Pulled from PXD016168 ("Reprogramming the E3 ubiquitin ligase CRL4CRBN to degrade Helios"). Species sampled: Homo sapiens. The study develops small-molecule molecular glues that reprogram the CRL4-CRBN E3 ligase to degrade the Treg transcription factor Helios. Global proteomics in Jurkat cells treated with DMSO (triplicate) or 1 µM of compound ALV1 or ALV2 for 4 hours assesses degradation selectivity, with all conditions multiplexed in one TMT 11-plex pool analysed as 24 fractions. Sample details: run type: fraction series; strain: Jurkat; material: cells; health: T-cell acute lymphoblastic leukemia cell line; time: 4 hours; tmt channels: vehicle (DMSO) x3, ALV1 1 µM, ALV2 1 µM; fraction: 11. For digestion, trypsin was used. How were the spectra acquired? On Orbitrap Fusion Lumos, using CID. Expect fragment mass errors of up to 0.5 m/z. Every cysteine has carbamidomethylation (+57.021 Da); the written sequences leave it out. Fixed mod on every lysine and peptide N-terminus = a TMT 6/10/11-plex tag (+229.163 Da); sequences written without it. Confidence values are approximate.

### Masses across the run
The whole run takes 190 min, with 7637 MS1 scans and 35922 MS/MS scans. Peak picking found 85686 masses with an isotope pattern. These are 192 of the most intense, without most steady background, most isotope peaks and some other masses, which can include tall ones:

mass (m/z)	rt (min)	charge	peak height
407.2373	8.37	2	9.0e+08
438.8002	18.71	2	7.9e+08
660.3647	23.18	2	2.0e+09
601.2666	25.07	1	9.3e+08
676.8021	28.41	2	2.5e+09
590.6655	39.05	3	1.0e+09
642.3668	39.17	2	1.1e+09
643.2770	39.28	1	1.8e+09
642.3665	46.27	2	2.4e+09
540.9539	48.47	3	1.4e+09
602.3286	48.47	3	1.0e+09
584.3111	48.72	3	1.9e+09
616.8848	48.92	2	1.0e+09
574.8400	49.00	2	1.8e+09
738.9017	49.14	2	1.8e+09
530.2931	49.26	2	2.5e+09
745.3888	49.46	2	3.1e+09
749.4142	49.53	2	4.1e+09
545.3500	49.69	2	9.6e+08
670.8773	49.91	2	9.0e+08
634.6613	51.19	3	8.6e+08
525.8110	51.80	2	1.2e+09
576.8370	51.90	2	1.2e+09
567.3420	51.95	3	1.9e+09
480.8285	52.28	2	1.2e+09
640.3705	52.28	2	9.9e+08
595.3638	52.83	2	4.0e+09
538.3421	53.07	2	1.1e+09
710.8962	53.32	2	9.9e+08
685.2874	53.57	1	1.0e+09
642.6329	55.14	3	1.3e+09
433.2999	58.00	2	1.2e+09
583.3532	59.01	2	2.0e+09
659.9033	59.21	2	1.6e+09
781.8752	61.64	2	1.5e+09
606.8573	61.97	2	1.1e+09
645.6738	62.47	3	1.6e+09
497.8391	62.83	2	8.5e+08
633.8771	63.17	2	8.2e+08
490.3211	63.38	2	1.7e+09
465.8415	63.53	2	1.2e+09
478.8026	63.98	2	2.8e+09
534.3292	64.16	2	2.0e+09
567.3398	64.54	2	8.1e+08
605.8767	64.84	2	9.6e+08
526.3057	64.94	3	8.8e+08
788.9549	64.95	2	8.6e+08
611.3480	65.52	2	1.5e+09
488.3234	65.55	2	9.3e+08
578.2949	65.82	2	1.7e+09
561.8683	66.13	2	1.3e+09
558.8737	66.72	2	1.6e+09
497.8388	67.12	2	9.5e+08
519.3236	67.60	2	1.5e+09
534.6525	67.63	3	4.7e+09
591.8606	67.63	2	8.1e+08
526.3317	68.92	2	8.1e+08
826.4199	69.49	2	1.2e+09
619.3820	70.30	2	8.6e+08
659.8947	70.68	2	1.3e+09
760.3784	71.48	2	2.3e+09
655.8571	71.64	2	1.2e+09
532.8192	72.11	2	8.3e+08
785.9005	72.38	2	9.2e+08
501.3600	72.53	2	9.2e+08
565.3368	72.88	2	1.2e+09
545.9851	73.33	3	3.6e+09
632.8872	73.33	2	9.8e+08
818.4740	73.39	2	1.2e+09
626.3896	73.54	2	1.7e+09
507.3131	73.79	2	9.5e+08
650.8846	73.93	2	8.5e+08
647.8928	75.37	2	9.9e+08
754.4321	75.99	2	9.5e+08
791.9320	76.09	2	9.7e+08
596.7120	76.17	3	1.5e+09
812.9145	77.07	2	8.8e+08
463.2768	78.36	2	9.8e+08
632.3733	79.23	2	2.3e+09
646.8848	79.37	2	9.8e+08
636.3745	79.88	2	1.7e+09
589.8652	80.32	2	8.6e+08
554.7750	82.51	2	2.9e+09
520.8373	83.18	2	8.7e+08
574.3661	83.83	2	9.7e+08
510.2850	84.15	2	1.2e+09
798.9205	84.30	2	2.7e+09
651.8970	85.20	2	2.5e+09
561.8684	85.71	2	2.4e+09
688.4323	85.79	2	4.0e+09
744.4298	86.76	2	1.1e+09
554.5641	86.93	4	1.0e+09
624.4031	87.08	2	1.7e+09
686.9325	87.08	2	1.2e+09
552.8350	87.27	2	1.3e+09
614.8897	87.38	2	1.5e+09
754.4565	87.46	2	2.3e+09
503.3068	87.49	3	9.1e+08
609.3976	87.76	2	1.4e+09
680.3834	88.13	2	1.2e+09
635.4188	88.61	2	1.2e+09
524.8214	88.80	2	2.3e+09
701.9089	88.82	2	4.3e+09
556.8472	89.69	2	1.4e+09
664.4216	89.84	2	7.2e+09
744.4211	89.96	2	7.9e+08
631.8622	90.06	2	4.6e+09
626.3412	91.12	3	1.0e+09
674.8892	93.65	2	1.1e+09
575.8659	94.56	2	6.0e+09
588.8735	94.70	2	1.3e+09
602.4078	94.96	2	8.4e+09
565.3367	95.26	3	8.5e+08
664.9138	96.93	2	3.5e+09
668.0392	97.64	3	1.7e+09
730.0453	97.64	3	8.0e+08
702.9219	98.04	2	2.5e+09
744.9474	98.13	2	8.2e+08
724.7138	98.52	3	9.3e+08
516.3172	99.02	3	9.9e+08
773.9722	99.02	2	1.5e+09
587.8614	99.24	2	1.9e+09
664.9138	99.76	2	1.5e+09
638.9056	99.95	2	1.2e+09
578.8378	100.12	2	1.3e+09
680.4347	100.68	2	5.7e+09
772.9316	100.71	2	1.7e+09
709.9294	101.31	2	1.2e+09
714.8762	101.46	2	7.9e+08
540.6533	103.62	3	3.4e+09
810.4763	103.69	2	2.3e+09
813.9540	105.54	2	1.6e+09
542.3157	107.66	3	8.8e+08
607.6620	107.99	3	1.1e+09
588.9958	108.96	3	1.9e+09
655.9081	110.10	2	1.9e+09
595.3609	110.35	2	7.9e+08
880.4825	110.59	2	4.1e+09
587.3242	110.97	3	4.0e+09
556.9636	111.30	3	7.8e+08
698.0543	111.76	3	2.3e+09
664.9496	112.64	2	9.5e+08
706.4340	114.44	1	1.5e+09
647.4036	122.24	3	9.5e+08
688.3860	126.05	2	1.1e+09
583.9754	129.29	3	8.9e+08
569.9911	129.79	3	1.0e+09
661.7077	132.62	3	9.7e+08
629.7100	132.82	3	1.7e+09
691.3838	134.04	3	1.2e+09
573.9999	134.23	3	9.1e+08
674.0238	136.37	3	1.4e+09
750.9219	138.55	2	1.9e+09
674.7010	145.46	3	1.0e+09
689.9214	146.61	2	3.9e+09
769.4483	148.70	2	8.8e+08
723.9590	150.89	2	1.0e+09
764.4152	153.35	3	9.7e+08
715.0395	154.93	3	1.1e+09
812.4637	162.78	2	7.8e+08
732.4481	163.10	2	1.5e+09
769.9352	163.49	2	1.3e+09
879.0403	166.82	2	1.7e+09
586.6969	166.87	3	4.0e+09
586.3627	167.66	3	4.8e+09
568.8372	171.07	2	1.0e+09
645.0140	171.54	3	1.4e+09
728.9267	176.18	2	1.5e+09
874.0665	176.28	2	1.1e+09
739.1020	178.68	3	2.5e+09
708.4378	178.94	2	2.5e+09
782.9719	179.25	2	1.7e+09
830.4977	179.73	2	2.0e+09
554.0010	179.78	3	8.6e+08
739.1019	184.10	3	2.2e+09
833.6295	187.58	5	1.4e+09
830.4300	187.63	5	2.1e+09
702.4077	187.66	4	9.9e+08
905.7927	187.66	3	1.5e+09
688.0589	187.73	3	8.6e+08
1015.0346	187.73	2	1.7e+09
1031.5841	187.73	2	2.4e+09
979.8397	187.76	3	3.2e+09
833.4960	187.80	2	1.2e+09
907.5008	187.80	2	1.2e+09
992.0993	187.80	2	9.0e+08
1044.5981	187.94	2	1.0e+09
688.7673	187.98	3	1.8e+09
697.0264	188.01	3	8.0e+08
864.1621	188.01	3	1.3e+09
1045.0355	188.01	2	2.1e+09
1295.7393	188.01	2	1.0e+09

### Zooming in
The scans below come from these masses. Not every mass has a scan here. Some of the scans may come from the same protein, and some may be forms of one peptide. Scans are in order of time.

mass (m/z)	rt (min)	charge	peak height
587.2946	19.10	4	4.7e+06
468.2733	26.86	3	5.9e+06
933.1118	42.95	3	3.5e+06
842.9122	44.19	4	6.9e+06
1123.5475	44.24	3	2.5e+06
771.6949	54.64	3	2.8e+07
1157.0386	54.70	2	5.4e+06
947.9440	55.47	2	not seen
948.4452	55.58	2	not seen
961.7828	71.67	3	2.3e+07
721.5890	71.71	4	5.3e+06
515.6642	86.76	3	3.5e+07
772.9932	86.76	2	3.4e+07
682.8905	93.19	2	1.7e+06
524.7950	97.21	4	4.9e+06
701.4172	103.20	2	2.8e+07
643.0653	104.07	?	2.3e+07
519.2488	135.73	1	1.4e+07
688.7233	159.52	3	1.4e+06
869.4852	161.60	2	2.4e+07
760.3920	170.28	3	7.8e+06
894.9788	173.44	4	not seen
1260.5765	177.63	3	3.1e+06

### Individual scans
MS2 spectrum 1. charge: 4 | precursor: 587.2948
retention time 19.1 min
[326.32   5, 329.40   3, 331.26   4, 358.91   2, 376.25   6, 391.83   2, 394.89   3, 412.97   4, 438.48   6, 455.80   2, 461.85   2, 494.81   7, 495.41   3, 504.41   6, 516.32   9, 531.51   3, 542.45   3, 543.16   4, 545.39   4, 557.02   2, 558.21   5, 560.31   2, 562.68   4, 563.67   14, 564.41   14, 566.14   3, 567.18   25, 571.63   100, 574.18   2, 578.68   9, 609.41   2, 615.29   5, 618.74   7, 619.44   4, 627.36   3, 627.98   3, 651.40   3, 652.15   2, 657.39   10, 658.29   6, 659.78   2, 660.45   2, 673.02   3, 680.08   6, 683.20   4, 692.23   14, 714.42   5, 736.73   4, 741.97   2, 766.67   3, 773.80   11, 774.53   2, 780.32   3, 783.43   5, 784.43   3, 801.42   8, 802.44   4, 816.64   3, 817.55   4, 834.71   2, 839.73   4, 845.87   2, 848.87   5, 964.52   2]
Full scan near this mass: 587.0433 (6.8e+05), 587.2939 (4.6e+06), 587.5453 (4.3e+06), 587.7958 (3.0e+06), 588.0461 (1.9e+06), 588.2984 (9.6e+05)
Fragment assignments:
376.25,y1 +K
504.41,y2 +Q
651.40,y3 +M[Oxidation]
627.36,y8^2
692.23,y9^2 +E
773.80,y10^2 +Y
516.32,y10^3
564.41,y12^3 +GS
331.26,b1 +T
542.45,b3 +PN
657.39,b4 +D
714.42,b5 +G
801.42,b6 +S
964.52,b7 +Y
783.43,b6-18
658.29,b4 M+1
802.44,b6 M+1
First choice: TPNDGSYEQHISHM[Oxidation]QK
How sure: near certain
From: C2 domain-containing protein 5 (C2CD5, Q86YS7)

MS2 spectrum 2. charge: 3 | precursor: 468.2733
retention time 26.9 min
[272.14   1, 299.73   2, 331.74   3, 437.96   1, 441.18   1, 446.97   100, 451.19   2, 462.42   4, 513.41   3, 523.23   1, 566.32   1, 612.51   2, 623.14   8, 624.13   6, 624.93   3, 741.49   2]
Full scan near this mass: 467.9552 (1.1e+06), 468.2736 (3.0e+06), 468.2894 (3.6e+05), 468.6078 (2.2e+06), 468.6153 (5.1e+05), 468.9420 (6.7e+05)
Fragment assignments:
331.74,y5^2
513.41,b3 +ALV
612.51,b4 +V
741.49,b5 +E
462.42,precursor-18^3
First choice: ALVVEM[Oxidation]SRPR
How sure: very likely
From: RNA-binding protein 14 (RBM14, Q96PK6)

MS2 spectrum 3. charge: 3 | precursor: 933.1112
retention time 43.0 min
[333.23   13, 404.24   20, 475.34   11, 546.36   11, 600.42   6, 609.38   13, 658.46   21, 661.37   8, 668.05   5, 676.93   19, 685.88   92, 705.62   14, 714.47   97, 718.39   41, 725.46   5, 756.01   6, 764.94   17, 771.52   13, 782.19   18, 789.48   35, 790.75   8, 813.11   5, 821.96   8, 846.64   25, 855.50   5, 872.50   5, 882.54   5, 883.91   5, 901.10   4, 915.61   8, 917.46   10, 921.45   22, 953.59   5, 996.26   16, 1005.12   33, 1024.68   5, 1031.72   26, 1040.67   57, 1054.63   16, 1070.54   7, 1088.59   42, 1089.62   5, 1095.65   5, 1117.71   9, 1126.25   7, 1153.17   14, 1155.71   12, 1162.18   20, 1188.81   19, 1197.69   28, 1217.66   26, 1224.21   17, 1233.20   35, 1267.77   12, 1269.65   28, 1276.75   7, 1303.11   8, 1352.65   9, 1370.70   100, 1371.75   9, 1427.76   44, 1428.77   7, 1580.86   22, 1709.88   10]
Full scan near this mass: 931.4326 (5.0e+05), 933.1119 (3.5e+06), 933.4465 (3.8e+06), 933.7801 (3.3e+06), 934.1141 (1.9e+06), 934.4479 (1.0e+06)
Fragment assignments:
333.23,y3 +SAR
404.24,y4 +A
475.34,y5 +A
546.36,y6 +A
661.37,y7 +D
718.39,y8 +G
789.48,y9 +A
917.46,y10 +Q
1088.59,y12 +GN
1217.66,y13 +E
609.38,y13^2
1427.76,y15 +PI
714.47,y15^2
764.94,y16^2 +T
821.96,y17^2 +N
872.50,y18^2 +T
658.46,b4
771.52,b5 +L
1054.63,b8 +N[Ammonia-loss]GE
1155.71,b9 +T
1269.65,b10 +N
1370.70,b11 +T
685.88,b11^2
1580.86,b13 +PI
1709.88,b14 +E
855.50,b14^2
883.91,b15^2 +G
1005.12,b17^2 +NQ
1040.67,b18^2 +A
1162.18,b21^2 +GDA
1197.69,b22^2 +A
1233.20,b23^2 +A
1276.75,b24^2 +S
600.42,y13-18^2
705.62,y15-18^2
756.01,y16-18^2
813.11,y17-18^2
1352.65,b11-18
782.19,b13-18^2
846.64,b14-18^2
996.26,b17-18^2
1117.71,b20-18^2
1153.17,b21-18^2
1188.81,b22-18^2
1224.21,b23-18^2
1267.77,b24-18^2
1303.11,b25-18^2
1031.72,b18-18^2 or y11
1089.62,y12 M+1
1371.75,b11 M+1
1428.77,y15 M+1
First choice: NEGQLN[Ammonia-loss]GETNTPIEGNQAGDAAASAR
How sure: likely
From: Protein SON (SON, P18583), if the peptide is right

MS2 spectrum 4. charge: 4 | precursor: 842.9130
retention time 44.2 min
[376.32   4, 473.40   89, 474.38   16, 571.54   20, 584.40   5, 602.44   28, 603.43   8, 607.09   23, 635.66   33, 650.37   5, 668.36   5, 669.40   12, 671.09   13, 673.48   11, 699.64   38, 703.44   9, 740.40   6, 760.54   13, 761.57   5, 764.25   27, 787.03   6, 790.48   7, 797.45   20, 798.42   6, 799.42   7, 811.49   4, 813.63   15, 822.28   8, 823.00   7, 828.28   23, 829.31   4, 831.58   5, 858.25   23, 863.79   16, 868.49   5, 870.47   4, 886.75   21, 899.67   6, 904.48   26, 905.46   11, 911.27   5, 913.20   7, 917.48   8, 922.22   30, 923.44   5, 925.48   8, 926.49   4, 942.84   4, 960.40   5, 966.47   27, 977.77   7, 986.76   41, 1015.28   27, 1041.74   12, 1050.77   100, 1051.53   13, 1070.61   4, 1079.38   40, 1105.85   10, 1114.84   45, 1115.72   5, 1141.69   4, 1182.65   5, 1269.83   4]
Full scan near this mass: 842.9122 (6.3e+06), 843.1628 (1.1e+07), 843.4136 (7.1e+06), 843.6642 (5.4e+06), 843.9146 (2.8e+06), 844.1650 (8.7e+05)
Fragment assignments:
376.32,y1 +K
473.40,y2 +P
602.44,y3 +E
673.48,y4 +A
760.54,y5 +S
831.58,y6 +A
1141.69,y10
571.54,y10^2
607.09,y11^2 +A
635.66,y12^2 +G
671.09,y13^2 +A
699.64,y14^2 +G
764.25,y15^2 +E
828.28,y17^2 +GA
863.79,y18^2 +A
942.84,y20^2 +SA
703.44,b5
790.48,b6 +S
904.48,b8 +GG
858.25,b17^2
886.75,b18^2 +G
922.22,b19^2 +A
986.76,b20^2 +E
1015.28,b21^2 +G
1050.77,b22^2 +A
1079.38,b23^2 +G
1114.84,b24^2 +A
584.40,y3-18
1041.74,b22-18^2
474.38,y2 M+1
603.43,y3 M+1
761.57,y5 M+1
905.46,b8 M+1
First choice: AESGESGGPPGSQDSAAGAEGAGAPAAAASAEPK
How sure: near certain
From: Ubiquilin-1 (UBQLN1, Q9UMX0)

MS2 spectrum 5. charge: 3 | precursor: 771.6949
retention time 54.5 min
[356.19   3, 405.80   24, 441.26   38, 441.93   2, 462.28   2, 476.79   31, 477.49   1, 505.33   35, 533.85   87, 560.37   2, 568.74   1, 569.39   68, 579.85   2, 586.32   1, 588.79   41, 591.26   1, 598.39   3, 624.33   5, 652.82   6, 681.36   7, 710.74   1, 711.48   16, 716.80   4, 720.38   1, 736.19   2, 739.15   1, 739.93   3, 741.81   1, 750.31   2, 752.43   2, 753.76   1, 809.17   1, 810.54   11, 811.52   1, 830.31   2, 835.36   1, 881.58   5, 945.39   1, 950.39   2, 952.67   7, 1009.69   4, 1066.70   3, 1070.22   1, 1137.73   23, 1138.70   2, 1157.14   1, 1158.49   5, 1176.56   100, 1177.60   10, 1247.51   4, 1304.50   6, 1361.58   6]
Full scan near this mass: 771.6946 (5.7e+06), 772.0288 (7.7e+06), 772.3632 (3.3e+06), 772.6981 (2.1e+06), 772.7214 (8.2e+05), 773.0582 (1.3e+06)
Fragment assignments:
950.39,y8
1176.56,y10 +PE
588.79,y10^2
1247.51,y11 +A
624.33,y11^2
1304.50,y12 +G
652.82,y12^2
1361.58,y13 +G
681.36,y13^2
716.80,y14^2 +A
598.39,b4
711.48,b5 +L
810.54,b6 +V
405.80,b6^2
881.58,b7 +A
441.26,b7^2
952.67,b8 +A
476.79,b8^2
1009.69,b9 +G
505.33,b9^2
1066.70,b10 +G
533.85,b10^2
1137.73,b11 +A
569.39,b11^2
739.93,b14^2 +PED
1158.49,y10-18
811.52,b6 M+1
1138.70,b11 M+1
1177.60,y10 M+1
First choice: EAPALVAAGGAPEDDEEDDGR
How sure: near certain
From: Protein DENND6A (DENND6A, Q8IWF6)

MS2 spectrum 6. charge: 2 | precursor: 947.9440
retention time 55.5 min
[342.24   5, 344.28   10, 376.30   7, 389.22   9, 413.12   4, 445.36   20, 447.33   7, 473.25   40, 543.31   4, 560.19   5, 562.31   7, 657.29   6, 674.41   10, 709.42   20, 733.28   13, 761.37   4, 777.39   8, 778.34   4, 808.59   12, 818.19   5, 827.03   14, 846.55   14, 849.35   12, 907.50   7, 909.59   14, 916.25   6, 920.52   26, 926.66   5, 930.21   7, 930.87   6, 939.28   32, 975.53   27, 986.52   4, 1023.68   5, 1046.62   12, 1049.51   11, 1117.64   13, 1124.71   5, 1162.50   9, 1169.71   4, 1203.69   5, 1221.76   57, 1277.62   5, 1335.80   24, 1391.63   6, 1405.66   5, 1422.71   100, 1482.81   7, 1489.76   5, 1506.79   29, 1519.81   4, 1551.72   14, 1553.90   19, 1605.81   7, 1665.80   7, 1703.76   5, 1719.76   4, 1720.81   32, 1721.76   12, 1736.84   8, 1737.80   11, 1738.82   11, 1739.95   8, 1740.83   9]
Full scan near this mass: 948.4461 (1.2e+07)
Fragment assignments:
389.22,y3 +VDR
778.34,y6 +CND
849.35,y7 +A
920.52,y8 +A
1049.51,y9 +E
1162.50,y10 +L
1422.71,y12 +PY
1551.72,y13 +E
344.28,b1 +N
473.25,b2 +E
733.28,b4 +PY
846.55,b5 +L
975.53,b6 +E
1046.62,b7 +A
1117.64,b8 +A
1277.62,b9 +C
1391.63,b10 +N
1506.79,b11 +D
1605.81,b12 +V
1720.81,b13 +D
761.37,y6-17
1405.66,y12-17
1489.76,b11-17
1703.76,b13-17
445.36,a2
939.28,precursor-18^2
1721.76,b13 M+1
First choice: NEPYLEAACNDVDR
How sure: near certain
From: Protein DENND6A (DENND6A, Q8IWF6)

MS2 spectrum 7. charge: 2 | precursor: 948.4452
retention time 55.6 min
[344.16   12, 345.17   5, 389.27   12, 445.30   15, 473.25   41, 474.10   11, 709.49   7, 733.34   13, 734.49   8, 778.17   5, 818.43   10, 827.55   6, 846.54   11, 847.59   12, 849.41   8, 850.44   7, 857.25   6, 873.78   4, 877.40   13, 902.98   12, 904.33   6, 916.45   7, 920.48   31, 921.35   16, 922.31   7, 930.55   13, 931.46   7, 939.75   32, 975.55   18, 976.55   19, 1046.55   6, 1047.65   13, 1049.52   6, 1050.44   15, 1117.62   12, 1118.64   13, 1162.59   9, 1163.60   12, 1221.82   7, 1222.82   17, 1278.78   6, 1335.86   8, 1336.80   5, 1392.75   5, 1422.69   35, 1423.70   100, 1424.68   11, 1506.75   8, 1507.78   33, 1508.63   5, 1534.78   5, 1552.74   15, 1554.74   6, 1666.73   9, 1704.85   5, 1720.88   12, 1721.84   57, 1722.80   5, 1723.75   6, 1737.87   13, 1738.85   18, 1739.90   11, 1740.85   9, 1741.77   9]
Fragment assignments:
389.27,y3 +VDR
849.41,y7
920.48,y8 +A
1049.52,y9 +E
1162.59,y10 +L
1422.69,y12 +PY
344.16,b1 +N
473.25,b2 +E
733.34,b4 +PY
846.54,b5 +L
975.55,b6 +E
1046.55,b7 +A
1117.62,b8 +A
1506.75,b11 +CND
1720.88,b13 +VD
1534.78,y13-17
445.30,a2
818.43,a5
474.10,b2 M+1
921.35,y8 M+1
First choice: NEPYLEAACNDVDR with an M+1 precursor
How sure: very likely
Also possible: NEPYLEAACN[Deamidated]DVDR, long shot
A deamidated peptide is hard to tell from a heavier isotope of the unmodified one.
From: Protein DENND6A (DENND6A, Q8IWF6)

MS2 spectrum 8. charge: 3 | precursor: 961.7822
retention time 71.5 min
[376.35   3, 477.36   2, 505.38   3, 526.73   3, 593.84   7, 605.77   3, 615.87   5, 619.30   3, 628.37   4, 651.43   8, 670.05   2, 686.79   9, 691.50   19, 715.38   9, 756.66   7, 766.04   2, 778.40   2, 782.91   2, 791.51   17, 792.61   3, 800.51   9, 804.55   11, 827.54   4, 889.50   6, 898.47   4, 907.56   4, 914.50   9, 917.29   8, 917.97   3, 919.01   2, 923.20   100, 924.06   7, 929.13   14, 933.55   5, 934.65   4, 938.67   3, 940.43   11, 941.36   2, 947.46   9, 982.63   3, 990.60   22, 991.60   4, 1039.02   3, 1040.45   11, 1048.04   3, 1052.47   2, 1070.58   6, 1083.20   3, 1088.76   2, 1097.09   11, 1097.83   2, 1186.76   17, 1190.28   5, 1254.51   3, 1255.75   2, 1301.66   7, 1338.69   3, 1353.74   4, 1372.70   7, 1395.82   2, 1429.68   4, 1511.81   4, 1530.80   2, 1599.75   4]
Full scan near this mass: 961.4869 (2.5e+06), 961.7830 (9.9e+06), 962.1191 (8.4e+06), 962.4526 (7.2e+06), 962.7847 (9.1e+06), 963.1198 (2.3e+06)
Fragment assignments:
376.35,y1 +K
505.38,y2 +E
691.50,y4 +GE
804.55,y5 +I
933.55,y6 +E
990.60,y7 +G
1186.76,y9 +PV
1353.74,y10 +S[Phospho]
1511.81,y12 +GT
827.54,y14^2 +AA
907.56,y15^2 +C
619.30,b3 +EME
1070.58,b7
615.87,b8^2 +C
1301.66,b9 +A
651.43,b9^2
1372.70,b10 +A
686.79,b10^2
1429.68,b11 +G
715.38,b11^2
1530.80,b12 +T
947.46,b15^2 +S[Phospho]PV
1040.45,b17^2 +GE
1097.09,b18^2 +I
1190.28,b20^2 +GE
1255.75,y10-98
628.37,y10-98^2
778.40,y14-98^2
1599.75,b13-98
800.51,b13-98^2
1048.04,b18-98^2
929.13,precursor-98^3
First choice: EMEHNTVCAAGTS[Phospho]PVGEIGEEK
How sure: near certain
From: Protein SON (SON, P18583)

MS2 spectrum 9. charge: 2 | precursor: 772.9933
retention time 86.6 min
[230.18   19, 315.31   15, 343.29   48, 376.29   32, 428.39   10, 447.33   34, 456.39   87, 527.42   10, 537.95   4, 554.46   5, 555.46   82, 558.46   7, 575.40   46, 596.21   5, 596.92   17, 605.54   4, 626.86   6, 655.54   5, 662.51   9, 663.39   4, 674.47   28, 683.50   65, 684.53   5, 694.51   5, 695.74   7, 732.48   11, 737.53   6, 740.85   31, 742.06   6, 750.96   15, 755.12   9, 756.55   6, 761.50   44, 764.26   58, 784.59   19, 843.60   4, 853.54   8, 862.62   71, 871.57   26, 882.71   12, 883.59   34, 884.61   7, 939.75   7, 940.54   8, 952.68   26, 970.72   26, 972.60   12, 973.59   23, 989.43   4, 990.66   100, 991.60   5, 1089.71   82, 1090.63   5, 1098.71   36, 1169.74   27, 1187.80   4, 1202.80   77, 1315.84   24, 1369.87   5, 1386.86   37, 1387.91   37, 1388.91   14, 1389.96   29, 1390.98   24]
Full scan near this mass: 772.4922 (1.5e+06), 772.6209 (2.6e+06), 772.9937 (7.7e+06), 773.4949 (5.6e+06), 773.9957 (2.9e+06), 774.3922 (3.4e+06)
Fragment assignments:
376.29,y1 +K
447.33,y2 +A
575.40,y3 +Q
674.47,y4 +V
761.50,y5 +S
862.62,y6 +T
990.66,y7 +Q
1089.71,y8 +V
1202.80,y9 +L
343.29,b1 +L
456.39,b2 +L
555.46,b3 +V
683.50,b4 +Q
784.59,b5 +T
871.57,b6 +S
970.72,b7 +V
1098.71,b8 +Q
1169.74,b9 +A
558.46,y3-17
972.60,y7-18
973.59,y7-17
853.54,b6-18
952.68,b7-18
315.31,a1
428.39,a2
527.42,a3
655.54,a4
756.55,a5
843.60,a6
764.26,precursor-18^2
684.53,b4 M+1
991.60,y7 M+1
1090.63,y8 M+1
First choice: LLVQTSVQAK
How sure: near certain
From: MHC class II regulatory factor RFX1 (RFX1, P22670)

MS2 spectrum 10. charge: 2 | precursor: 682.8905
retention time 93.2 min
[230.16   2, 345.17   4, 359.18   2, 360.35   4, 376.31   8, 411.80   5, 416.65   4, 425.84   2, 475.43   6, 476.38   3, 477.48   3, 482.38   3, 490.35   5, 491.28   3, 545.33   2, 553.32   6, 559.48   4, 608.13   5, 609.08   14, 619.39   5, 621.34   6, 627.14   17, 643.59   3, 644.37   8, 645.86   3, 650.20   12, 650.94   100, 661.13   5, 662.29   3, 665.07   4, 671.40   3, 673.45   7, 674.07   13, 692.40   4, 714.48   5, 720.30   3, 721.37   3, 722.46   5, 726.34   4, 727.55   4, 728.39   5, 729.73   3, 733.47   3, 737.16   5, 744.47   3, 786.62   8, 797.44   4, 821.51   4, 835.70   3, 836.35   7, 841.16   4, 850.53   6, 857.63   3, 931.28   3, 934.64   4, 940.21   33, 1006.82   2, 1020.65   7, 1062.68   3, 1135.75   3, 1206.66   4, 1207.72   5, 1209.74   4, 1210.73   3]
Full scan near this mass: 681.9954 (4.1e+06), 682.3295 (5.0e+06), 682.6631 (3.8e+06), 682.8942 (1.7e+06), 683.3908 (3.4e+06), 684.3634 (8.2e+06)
Fragment assignments:
643.59,y5
744.47,y6 +T
857.63,y7 +L
1020.65,y8 +Y
345.17,b1 +D
621.34,b3 +YL
722.46,b4 +T
821.51,b5 +V
934.64,b6 +L
1062.68,b7 +Q
490.35,b2-18
674.07,precursor-18^2
First choice: DYLTVLQQR
How sure: very likely
From: Ubiquitin carboxyl-terminal hydrolase 25 (USP25, Q9UHP3)

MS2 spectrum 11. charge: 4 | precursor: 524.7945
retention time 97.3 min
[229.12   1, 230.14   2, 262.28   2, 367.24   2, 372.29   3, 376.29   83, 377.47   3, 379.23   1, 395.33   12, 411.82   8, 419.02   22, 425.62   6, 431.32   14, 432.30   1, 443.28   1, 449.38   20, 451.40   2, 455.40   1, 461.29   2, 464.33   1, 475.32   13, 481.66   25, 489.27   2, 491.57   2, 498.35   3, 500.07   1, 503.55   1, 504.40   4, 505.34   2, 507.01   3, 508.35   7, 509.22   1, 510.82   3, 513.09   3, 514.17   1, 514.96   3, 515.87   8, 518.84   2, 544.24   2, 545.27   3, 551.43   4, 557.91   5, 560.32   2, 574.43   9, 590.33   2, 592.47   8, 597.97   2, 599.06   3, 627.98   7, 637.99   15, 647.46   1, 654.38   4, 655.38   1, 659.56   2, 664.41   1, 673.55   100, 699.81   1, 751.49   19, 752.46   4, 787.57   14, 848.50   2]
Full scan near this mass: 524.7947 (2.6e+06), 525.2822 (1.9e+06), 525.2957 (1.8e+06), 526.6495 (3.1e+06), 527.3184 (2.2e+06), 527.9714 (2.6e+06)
Fragment assignments:
376.29,y1 +K
262.28,y2^2 +F
751.49,y4 +PM
411.82,y5^2 +A
504.40,b2 +HH
395.33,b5^2 +STP
508.35,b7^2 +LI
557.91,b8^2 +V
637.99,b9^2 +C
673.55,b10^2 +A
449.38,b10^3
481.66,b11^3 +P
787.57,b12^2 +M
377.47,y1 M+1
752.46,y4 M+1
First choice: HHSTPLIVCAPMFK
How sure: near certain
From: Translation initiation factor eIF2B subunit beta (EIF2B2, P49770)

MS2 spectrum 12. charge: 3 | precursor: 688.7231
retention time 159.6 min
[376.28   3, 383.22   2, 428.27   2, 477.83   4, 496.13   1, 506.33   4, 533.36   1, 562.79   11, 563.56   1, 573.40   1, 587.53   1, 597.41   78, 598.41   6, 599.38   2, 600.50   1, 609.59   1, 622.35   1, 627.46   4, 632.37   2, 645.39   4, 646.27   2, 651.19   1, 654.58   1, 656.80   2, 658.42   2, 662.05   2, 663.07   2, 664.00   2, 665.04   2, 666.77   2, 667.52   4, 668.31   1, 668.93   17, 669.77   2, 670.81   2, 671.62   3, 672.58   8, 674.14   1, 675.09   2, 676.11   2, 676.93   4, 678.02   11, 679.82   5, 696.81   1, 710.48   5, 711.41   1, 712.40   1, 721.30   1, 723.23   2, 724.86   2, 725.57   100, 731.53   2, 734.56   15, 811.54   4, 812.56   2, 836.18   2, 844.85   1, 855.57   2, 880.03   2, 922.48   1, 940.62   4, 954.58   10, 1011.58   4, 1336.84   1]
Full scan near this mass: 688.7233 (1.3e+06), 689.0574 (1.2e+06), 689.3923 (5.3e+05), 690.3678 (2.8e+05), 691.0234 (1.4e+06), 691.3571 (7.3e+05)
Fragment assignments:
597.41,y5
811.54,y7 +TL
940.62,y8 +E
645.39,b4
855.57,b6 +PL
954.58,b7 +V
477.83,b7^2
1011.58,b8 +G
506.33,b8^2
562.79,b9^2 +I
678.02,b11^2 +ET
734.56,b12^2 +L
668.93,b11-18^2
725.57,b12-18^2
598.41,y5 M+1
646.27,b4 M+1
812.56,y7 M+1
First choice: ETGQPLVGIETLPPDLR
How sure: near certain
From: Ubiquitin carboxyl-terminal hydrolase 25 (USP25, Q9UHP3)

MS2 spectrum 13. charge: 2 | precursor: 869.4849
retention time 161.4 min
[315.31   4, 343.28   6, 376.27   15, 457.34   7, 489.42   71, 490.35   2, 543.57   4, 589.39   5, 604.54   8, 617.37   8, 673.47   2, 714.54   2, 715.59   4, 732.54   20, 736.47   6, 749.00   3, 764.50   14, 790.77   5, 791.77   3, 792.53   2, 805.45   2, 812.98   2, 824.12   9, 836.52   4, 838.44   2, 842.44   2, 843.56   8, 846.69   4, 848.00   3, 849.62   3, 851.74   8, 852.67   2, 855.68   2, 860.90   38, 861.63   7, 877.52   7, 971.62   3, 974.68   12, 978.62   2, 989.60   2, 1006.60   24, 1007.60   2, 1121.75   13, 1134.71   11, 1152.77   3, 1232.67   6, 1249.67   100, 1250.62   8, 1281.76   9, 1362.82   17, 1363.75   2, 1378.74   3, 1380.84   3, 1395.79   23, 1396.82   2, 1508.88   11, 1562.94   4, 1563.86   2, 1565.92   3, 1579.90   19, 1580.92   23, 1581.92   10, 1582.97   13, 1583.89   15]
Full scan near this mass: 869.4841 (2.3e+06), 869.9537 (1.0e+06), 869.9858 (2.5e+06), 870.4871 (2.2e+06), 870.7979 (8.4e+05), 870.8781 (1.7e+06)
Fragment assignments:
376.27,y1 +K
489.42,y2 +L
604.54,y3 +D
732.54,y4 +Q
861.63,y5 +E
974.68,y6 +L
1121.75,y7 +F
1281.76,y8 +C
1395.79,y9 +N
343.28,b1 +L
457.34,b2 +N
617.37,b3 +C
764.50,b4 +F
877.52,b5 +L
1006.60,b6 +E
1134.71,b7 +Q
1249.67,b8 +D
1362.82,b9 +L
714.54,y4-18
715.59,y4-17
843.56,y5-18
1378.74,y9-17
989.60,b6-17
1232.67,b8-17
315.31,a1
589.39,a3
736.47,a4
849.62,a5
978.62,a6
860.90,precursor-18^2
490.35,y2 M+1
1007.60,b6 M+1
1250.62,b8 M+1
1363.75,b9 M+1
1396.82,y9 M+1
First choice: LNCFLEQDLK
How sure: near certain
From: Kinesin-like protein KIF11 (KIF11, P52732)

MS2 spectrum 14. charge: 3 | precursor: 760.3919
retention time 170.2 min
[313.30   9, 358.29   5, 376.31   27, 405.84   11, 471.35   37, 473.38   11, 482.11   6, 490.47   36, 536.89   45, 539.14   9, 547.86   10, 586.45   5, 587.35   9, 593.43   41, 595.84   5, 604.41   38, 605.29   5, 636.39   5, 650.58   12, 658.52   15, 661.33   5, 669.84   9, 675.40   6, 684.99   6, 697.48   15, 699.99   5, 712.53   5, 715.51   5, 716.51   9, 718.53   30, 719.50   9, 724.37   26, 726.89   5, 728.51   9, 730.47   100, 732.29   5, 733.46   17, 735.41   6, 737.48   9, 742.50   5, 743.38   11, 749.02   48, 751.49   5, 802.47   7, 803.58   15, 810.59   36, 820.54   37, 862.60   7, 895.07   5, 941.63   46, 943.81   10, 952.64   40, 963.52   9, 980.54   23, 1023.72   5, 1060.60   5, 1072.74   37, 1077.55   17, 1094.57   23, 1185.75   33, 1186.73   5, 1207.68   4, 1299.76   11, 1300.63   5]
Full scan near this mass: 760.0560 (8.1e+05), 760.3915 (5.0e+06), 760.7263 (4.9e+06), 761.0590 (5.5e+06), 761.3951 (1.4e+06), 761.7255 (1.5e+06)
Fragment assignments:
376.31,y1 +K
490.47,y2 +N
604.41,y3 +N
733.46,y4 +E
820.54,y5 +S
980.54,y6 +C
1094.57,y7 +N
547.86,y7^2
1207.68,y8 +L
669.84,y9^2 +M
735.41,y10^2 +M
697.48,b4
810.59,b5 +L
405.84,b5^2
941.63,b6 +M
471.35,b6^2
1072.74,b7 +M
536.89,b7^2
1185.75,b8 +L
593.43,b8^2
1299.76,b9 +N
650.58,b9^2
730.47,b10^2 +C
952.64,b14^2
473.38,y2-17
586.45,y3-18
587.35,y3-17
715.51,y4-18
716.51,y4-17
802.47,y5-18
963.52,y6-17
1077.55,y7-17
943.81,b14-18^2
605.29,y3 M+1
1186.73,b8 M+1
1300.63,b9 M+1
First choice: QPELLMMLNCSENNK
How sure: near certain
From: Kinesin-like protein KIF11 (KIF11, P52732)

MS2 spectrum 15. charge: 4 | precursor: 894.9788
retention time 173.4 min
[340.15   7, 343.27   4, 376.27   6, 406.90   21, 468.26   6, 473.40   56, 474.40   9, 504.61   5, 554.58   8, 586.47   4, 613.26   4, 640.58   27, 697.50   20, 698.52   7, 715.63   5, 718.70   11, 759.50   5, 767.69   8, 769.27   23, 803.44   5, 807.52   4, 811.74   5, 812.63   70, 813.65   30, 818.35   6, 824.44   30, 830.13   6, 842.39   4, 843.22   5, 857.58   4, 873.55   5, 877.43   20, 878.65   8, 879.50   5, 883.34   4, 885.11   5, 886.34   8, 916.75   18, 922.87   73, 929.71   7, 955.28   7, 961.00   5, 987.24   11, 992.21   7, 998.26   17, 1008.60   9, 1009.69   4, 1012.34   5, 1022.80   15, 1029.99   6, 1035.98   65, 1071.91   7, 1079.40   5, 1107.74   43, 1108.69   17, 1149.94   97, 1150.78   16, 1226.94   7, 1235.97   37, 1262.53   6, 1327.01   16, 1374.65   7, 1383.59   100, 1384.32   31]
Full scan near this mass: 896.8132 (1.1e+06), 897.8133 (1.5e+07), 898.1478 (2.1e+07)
Fragment assignments:
376.27,y1 +K
473.40,y2 +P
586.47,y3 +L
715.63,y4 +E
812.63,y5 +P
406.90,y5^2
640.58,y9^2
718.70,y10^2 +R
769.27,y11^2 +T
929.71,y14^2 +SSM[Oxidation]
987.24,y15^2 +D
1022.80,y16^2 +A
1235.97,y20^2
824.44,y20^3
343.27,b1 +L
697.50,b4 +PEQ
1008.60,b7 +PVD
1107.74,b8 +V
554.58,b8^2
1071.91,b18^2
1149.94,b19^2 +R
1327.01,b22^2 +PQE
1383.59,b23^2 +L
474.40,y2 M+1
813.65,y5 M+1
1009.69,b7 M+1
1108.69,b8 M+1
First choice: LPEQPVDVPSEIADSSM[Oxidation]TRPQELPELPK
How sure: near certain
From: Protein SON (SON, P18583)

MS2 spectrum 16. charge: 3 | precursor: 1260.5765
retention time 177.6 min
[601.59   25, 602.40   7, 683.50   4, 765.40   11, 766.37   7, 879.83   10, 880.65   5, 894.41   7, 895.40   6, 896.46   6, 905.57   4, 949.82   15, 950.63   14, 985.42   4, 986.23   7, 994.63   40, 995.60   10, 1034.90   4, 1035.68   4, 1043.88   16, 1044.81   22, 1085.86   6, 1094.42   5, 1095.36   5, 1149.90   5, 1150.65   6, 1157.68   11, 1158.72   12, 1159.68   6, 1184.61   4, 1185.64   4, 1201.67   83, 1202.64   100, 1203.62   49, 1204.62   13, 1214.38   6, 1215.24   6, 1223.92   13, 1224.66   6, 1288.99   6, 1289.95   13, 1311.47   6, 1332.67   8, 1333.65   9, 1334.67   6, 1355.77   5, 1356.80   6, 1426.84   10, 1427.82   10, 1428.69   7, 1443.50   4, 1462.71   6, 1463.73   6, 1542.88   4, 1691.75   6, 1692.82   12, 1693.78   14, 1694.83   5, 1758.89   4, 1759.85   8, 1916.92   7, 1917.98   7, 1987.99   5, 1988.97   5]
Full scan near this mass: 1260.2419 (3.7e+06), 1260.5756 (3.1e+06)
Fragment assignments: -
First choice: unassigned

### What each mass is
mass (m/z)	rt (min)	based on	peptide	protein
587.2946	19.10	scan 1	TPNDGSYEQHISHM[Oxidation]QK	C2CD5
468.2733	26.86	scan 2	ALVVEM[Oxidation]SRPR	RBM14
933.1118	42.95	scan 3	NEGQLN[Ammonia-loss]GETNTPIEGNQAGDAAASAR (uncertain)	SON, if the peptide is right
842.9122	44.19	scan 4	AESGESGGPPGSQDSAAGAEGAGAPAAAASAEPK	UBQLN1
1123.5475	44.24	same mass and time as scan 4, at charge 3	AESGESGGPPGSQDSAAGAEGAGAPAAAASAEPK	UBQLN1
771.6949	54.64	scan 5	EAPALVAAGGAPEDDEEDDGR	DENND6A
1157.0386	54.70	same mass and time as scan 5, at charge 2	EAPALVAAGGAPEDDEEDDGR	DENND6A
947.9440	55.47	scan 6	NEPYLEAACNDVDR	DENND6A
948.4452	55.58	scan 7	NEPYLEAACNDVDR with an M+1 precursor	DENND6A
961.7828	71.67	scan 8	EMEHNTVCAAGTS[Phospho]PVGEIGEEK	SON
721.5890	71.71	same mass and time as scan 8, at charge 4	EMEHNTVCAAGTS[Phospho]PVGEIGEEK	SON
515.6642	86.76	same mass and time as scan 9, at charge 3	LLVQTSVQAK	RFX1
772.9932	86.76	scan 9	LLVQTSVQAK	RFX1
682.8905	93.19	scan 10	DYLTVLQQR	USP25
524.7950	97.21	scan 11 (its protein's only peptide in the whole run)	HHSTPLIVCAPMFK	EIF2B2 (rests on one peptide)
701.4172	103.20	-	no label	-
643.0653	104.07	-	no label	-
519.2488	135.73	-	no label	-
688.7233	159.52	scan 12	ETGQPLVGIETLPPDLR	USP25
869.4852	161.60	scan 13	LNCFLEQDLK	KIF11
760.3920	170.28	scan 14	QPELLMMLNCSENNK	KIF11
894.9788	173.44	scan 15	LPEQPVDVPSEIADSSM[Oxidation]TRPQELPELPK	SON
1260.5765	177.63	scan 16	no label	-

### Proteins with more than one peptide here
- Scans 5, 6 and 7: 2 peptides of Protein DENND6A (DENND6A, Q8IWF6). These scans cover residues 28-48 and 200-213 of its 608 residues.
- Scans 8 and 15: 2 peptides of Protein SON (SON, P18583). These scans cover residues 339-366 and 1544-1565 of its 2426 residues. Scan 3 may belong here too.
- Scans 10 and 12: 2 peptides of Ubiquitin carboxyl-terminal hydrolase 25 (USP25, Q9UHP3). These scans cover residues 424-432 and 670-686 of its 1055 residues.
- Scans 13 and 14: 2 peptides of Kinesin-like protein KIF11 (KIF11, P52732). These scans cover residues 909-918 and 955-969 of its 1056 residues.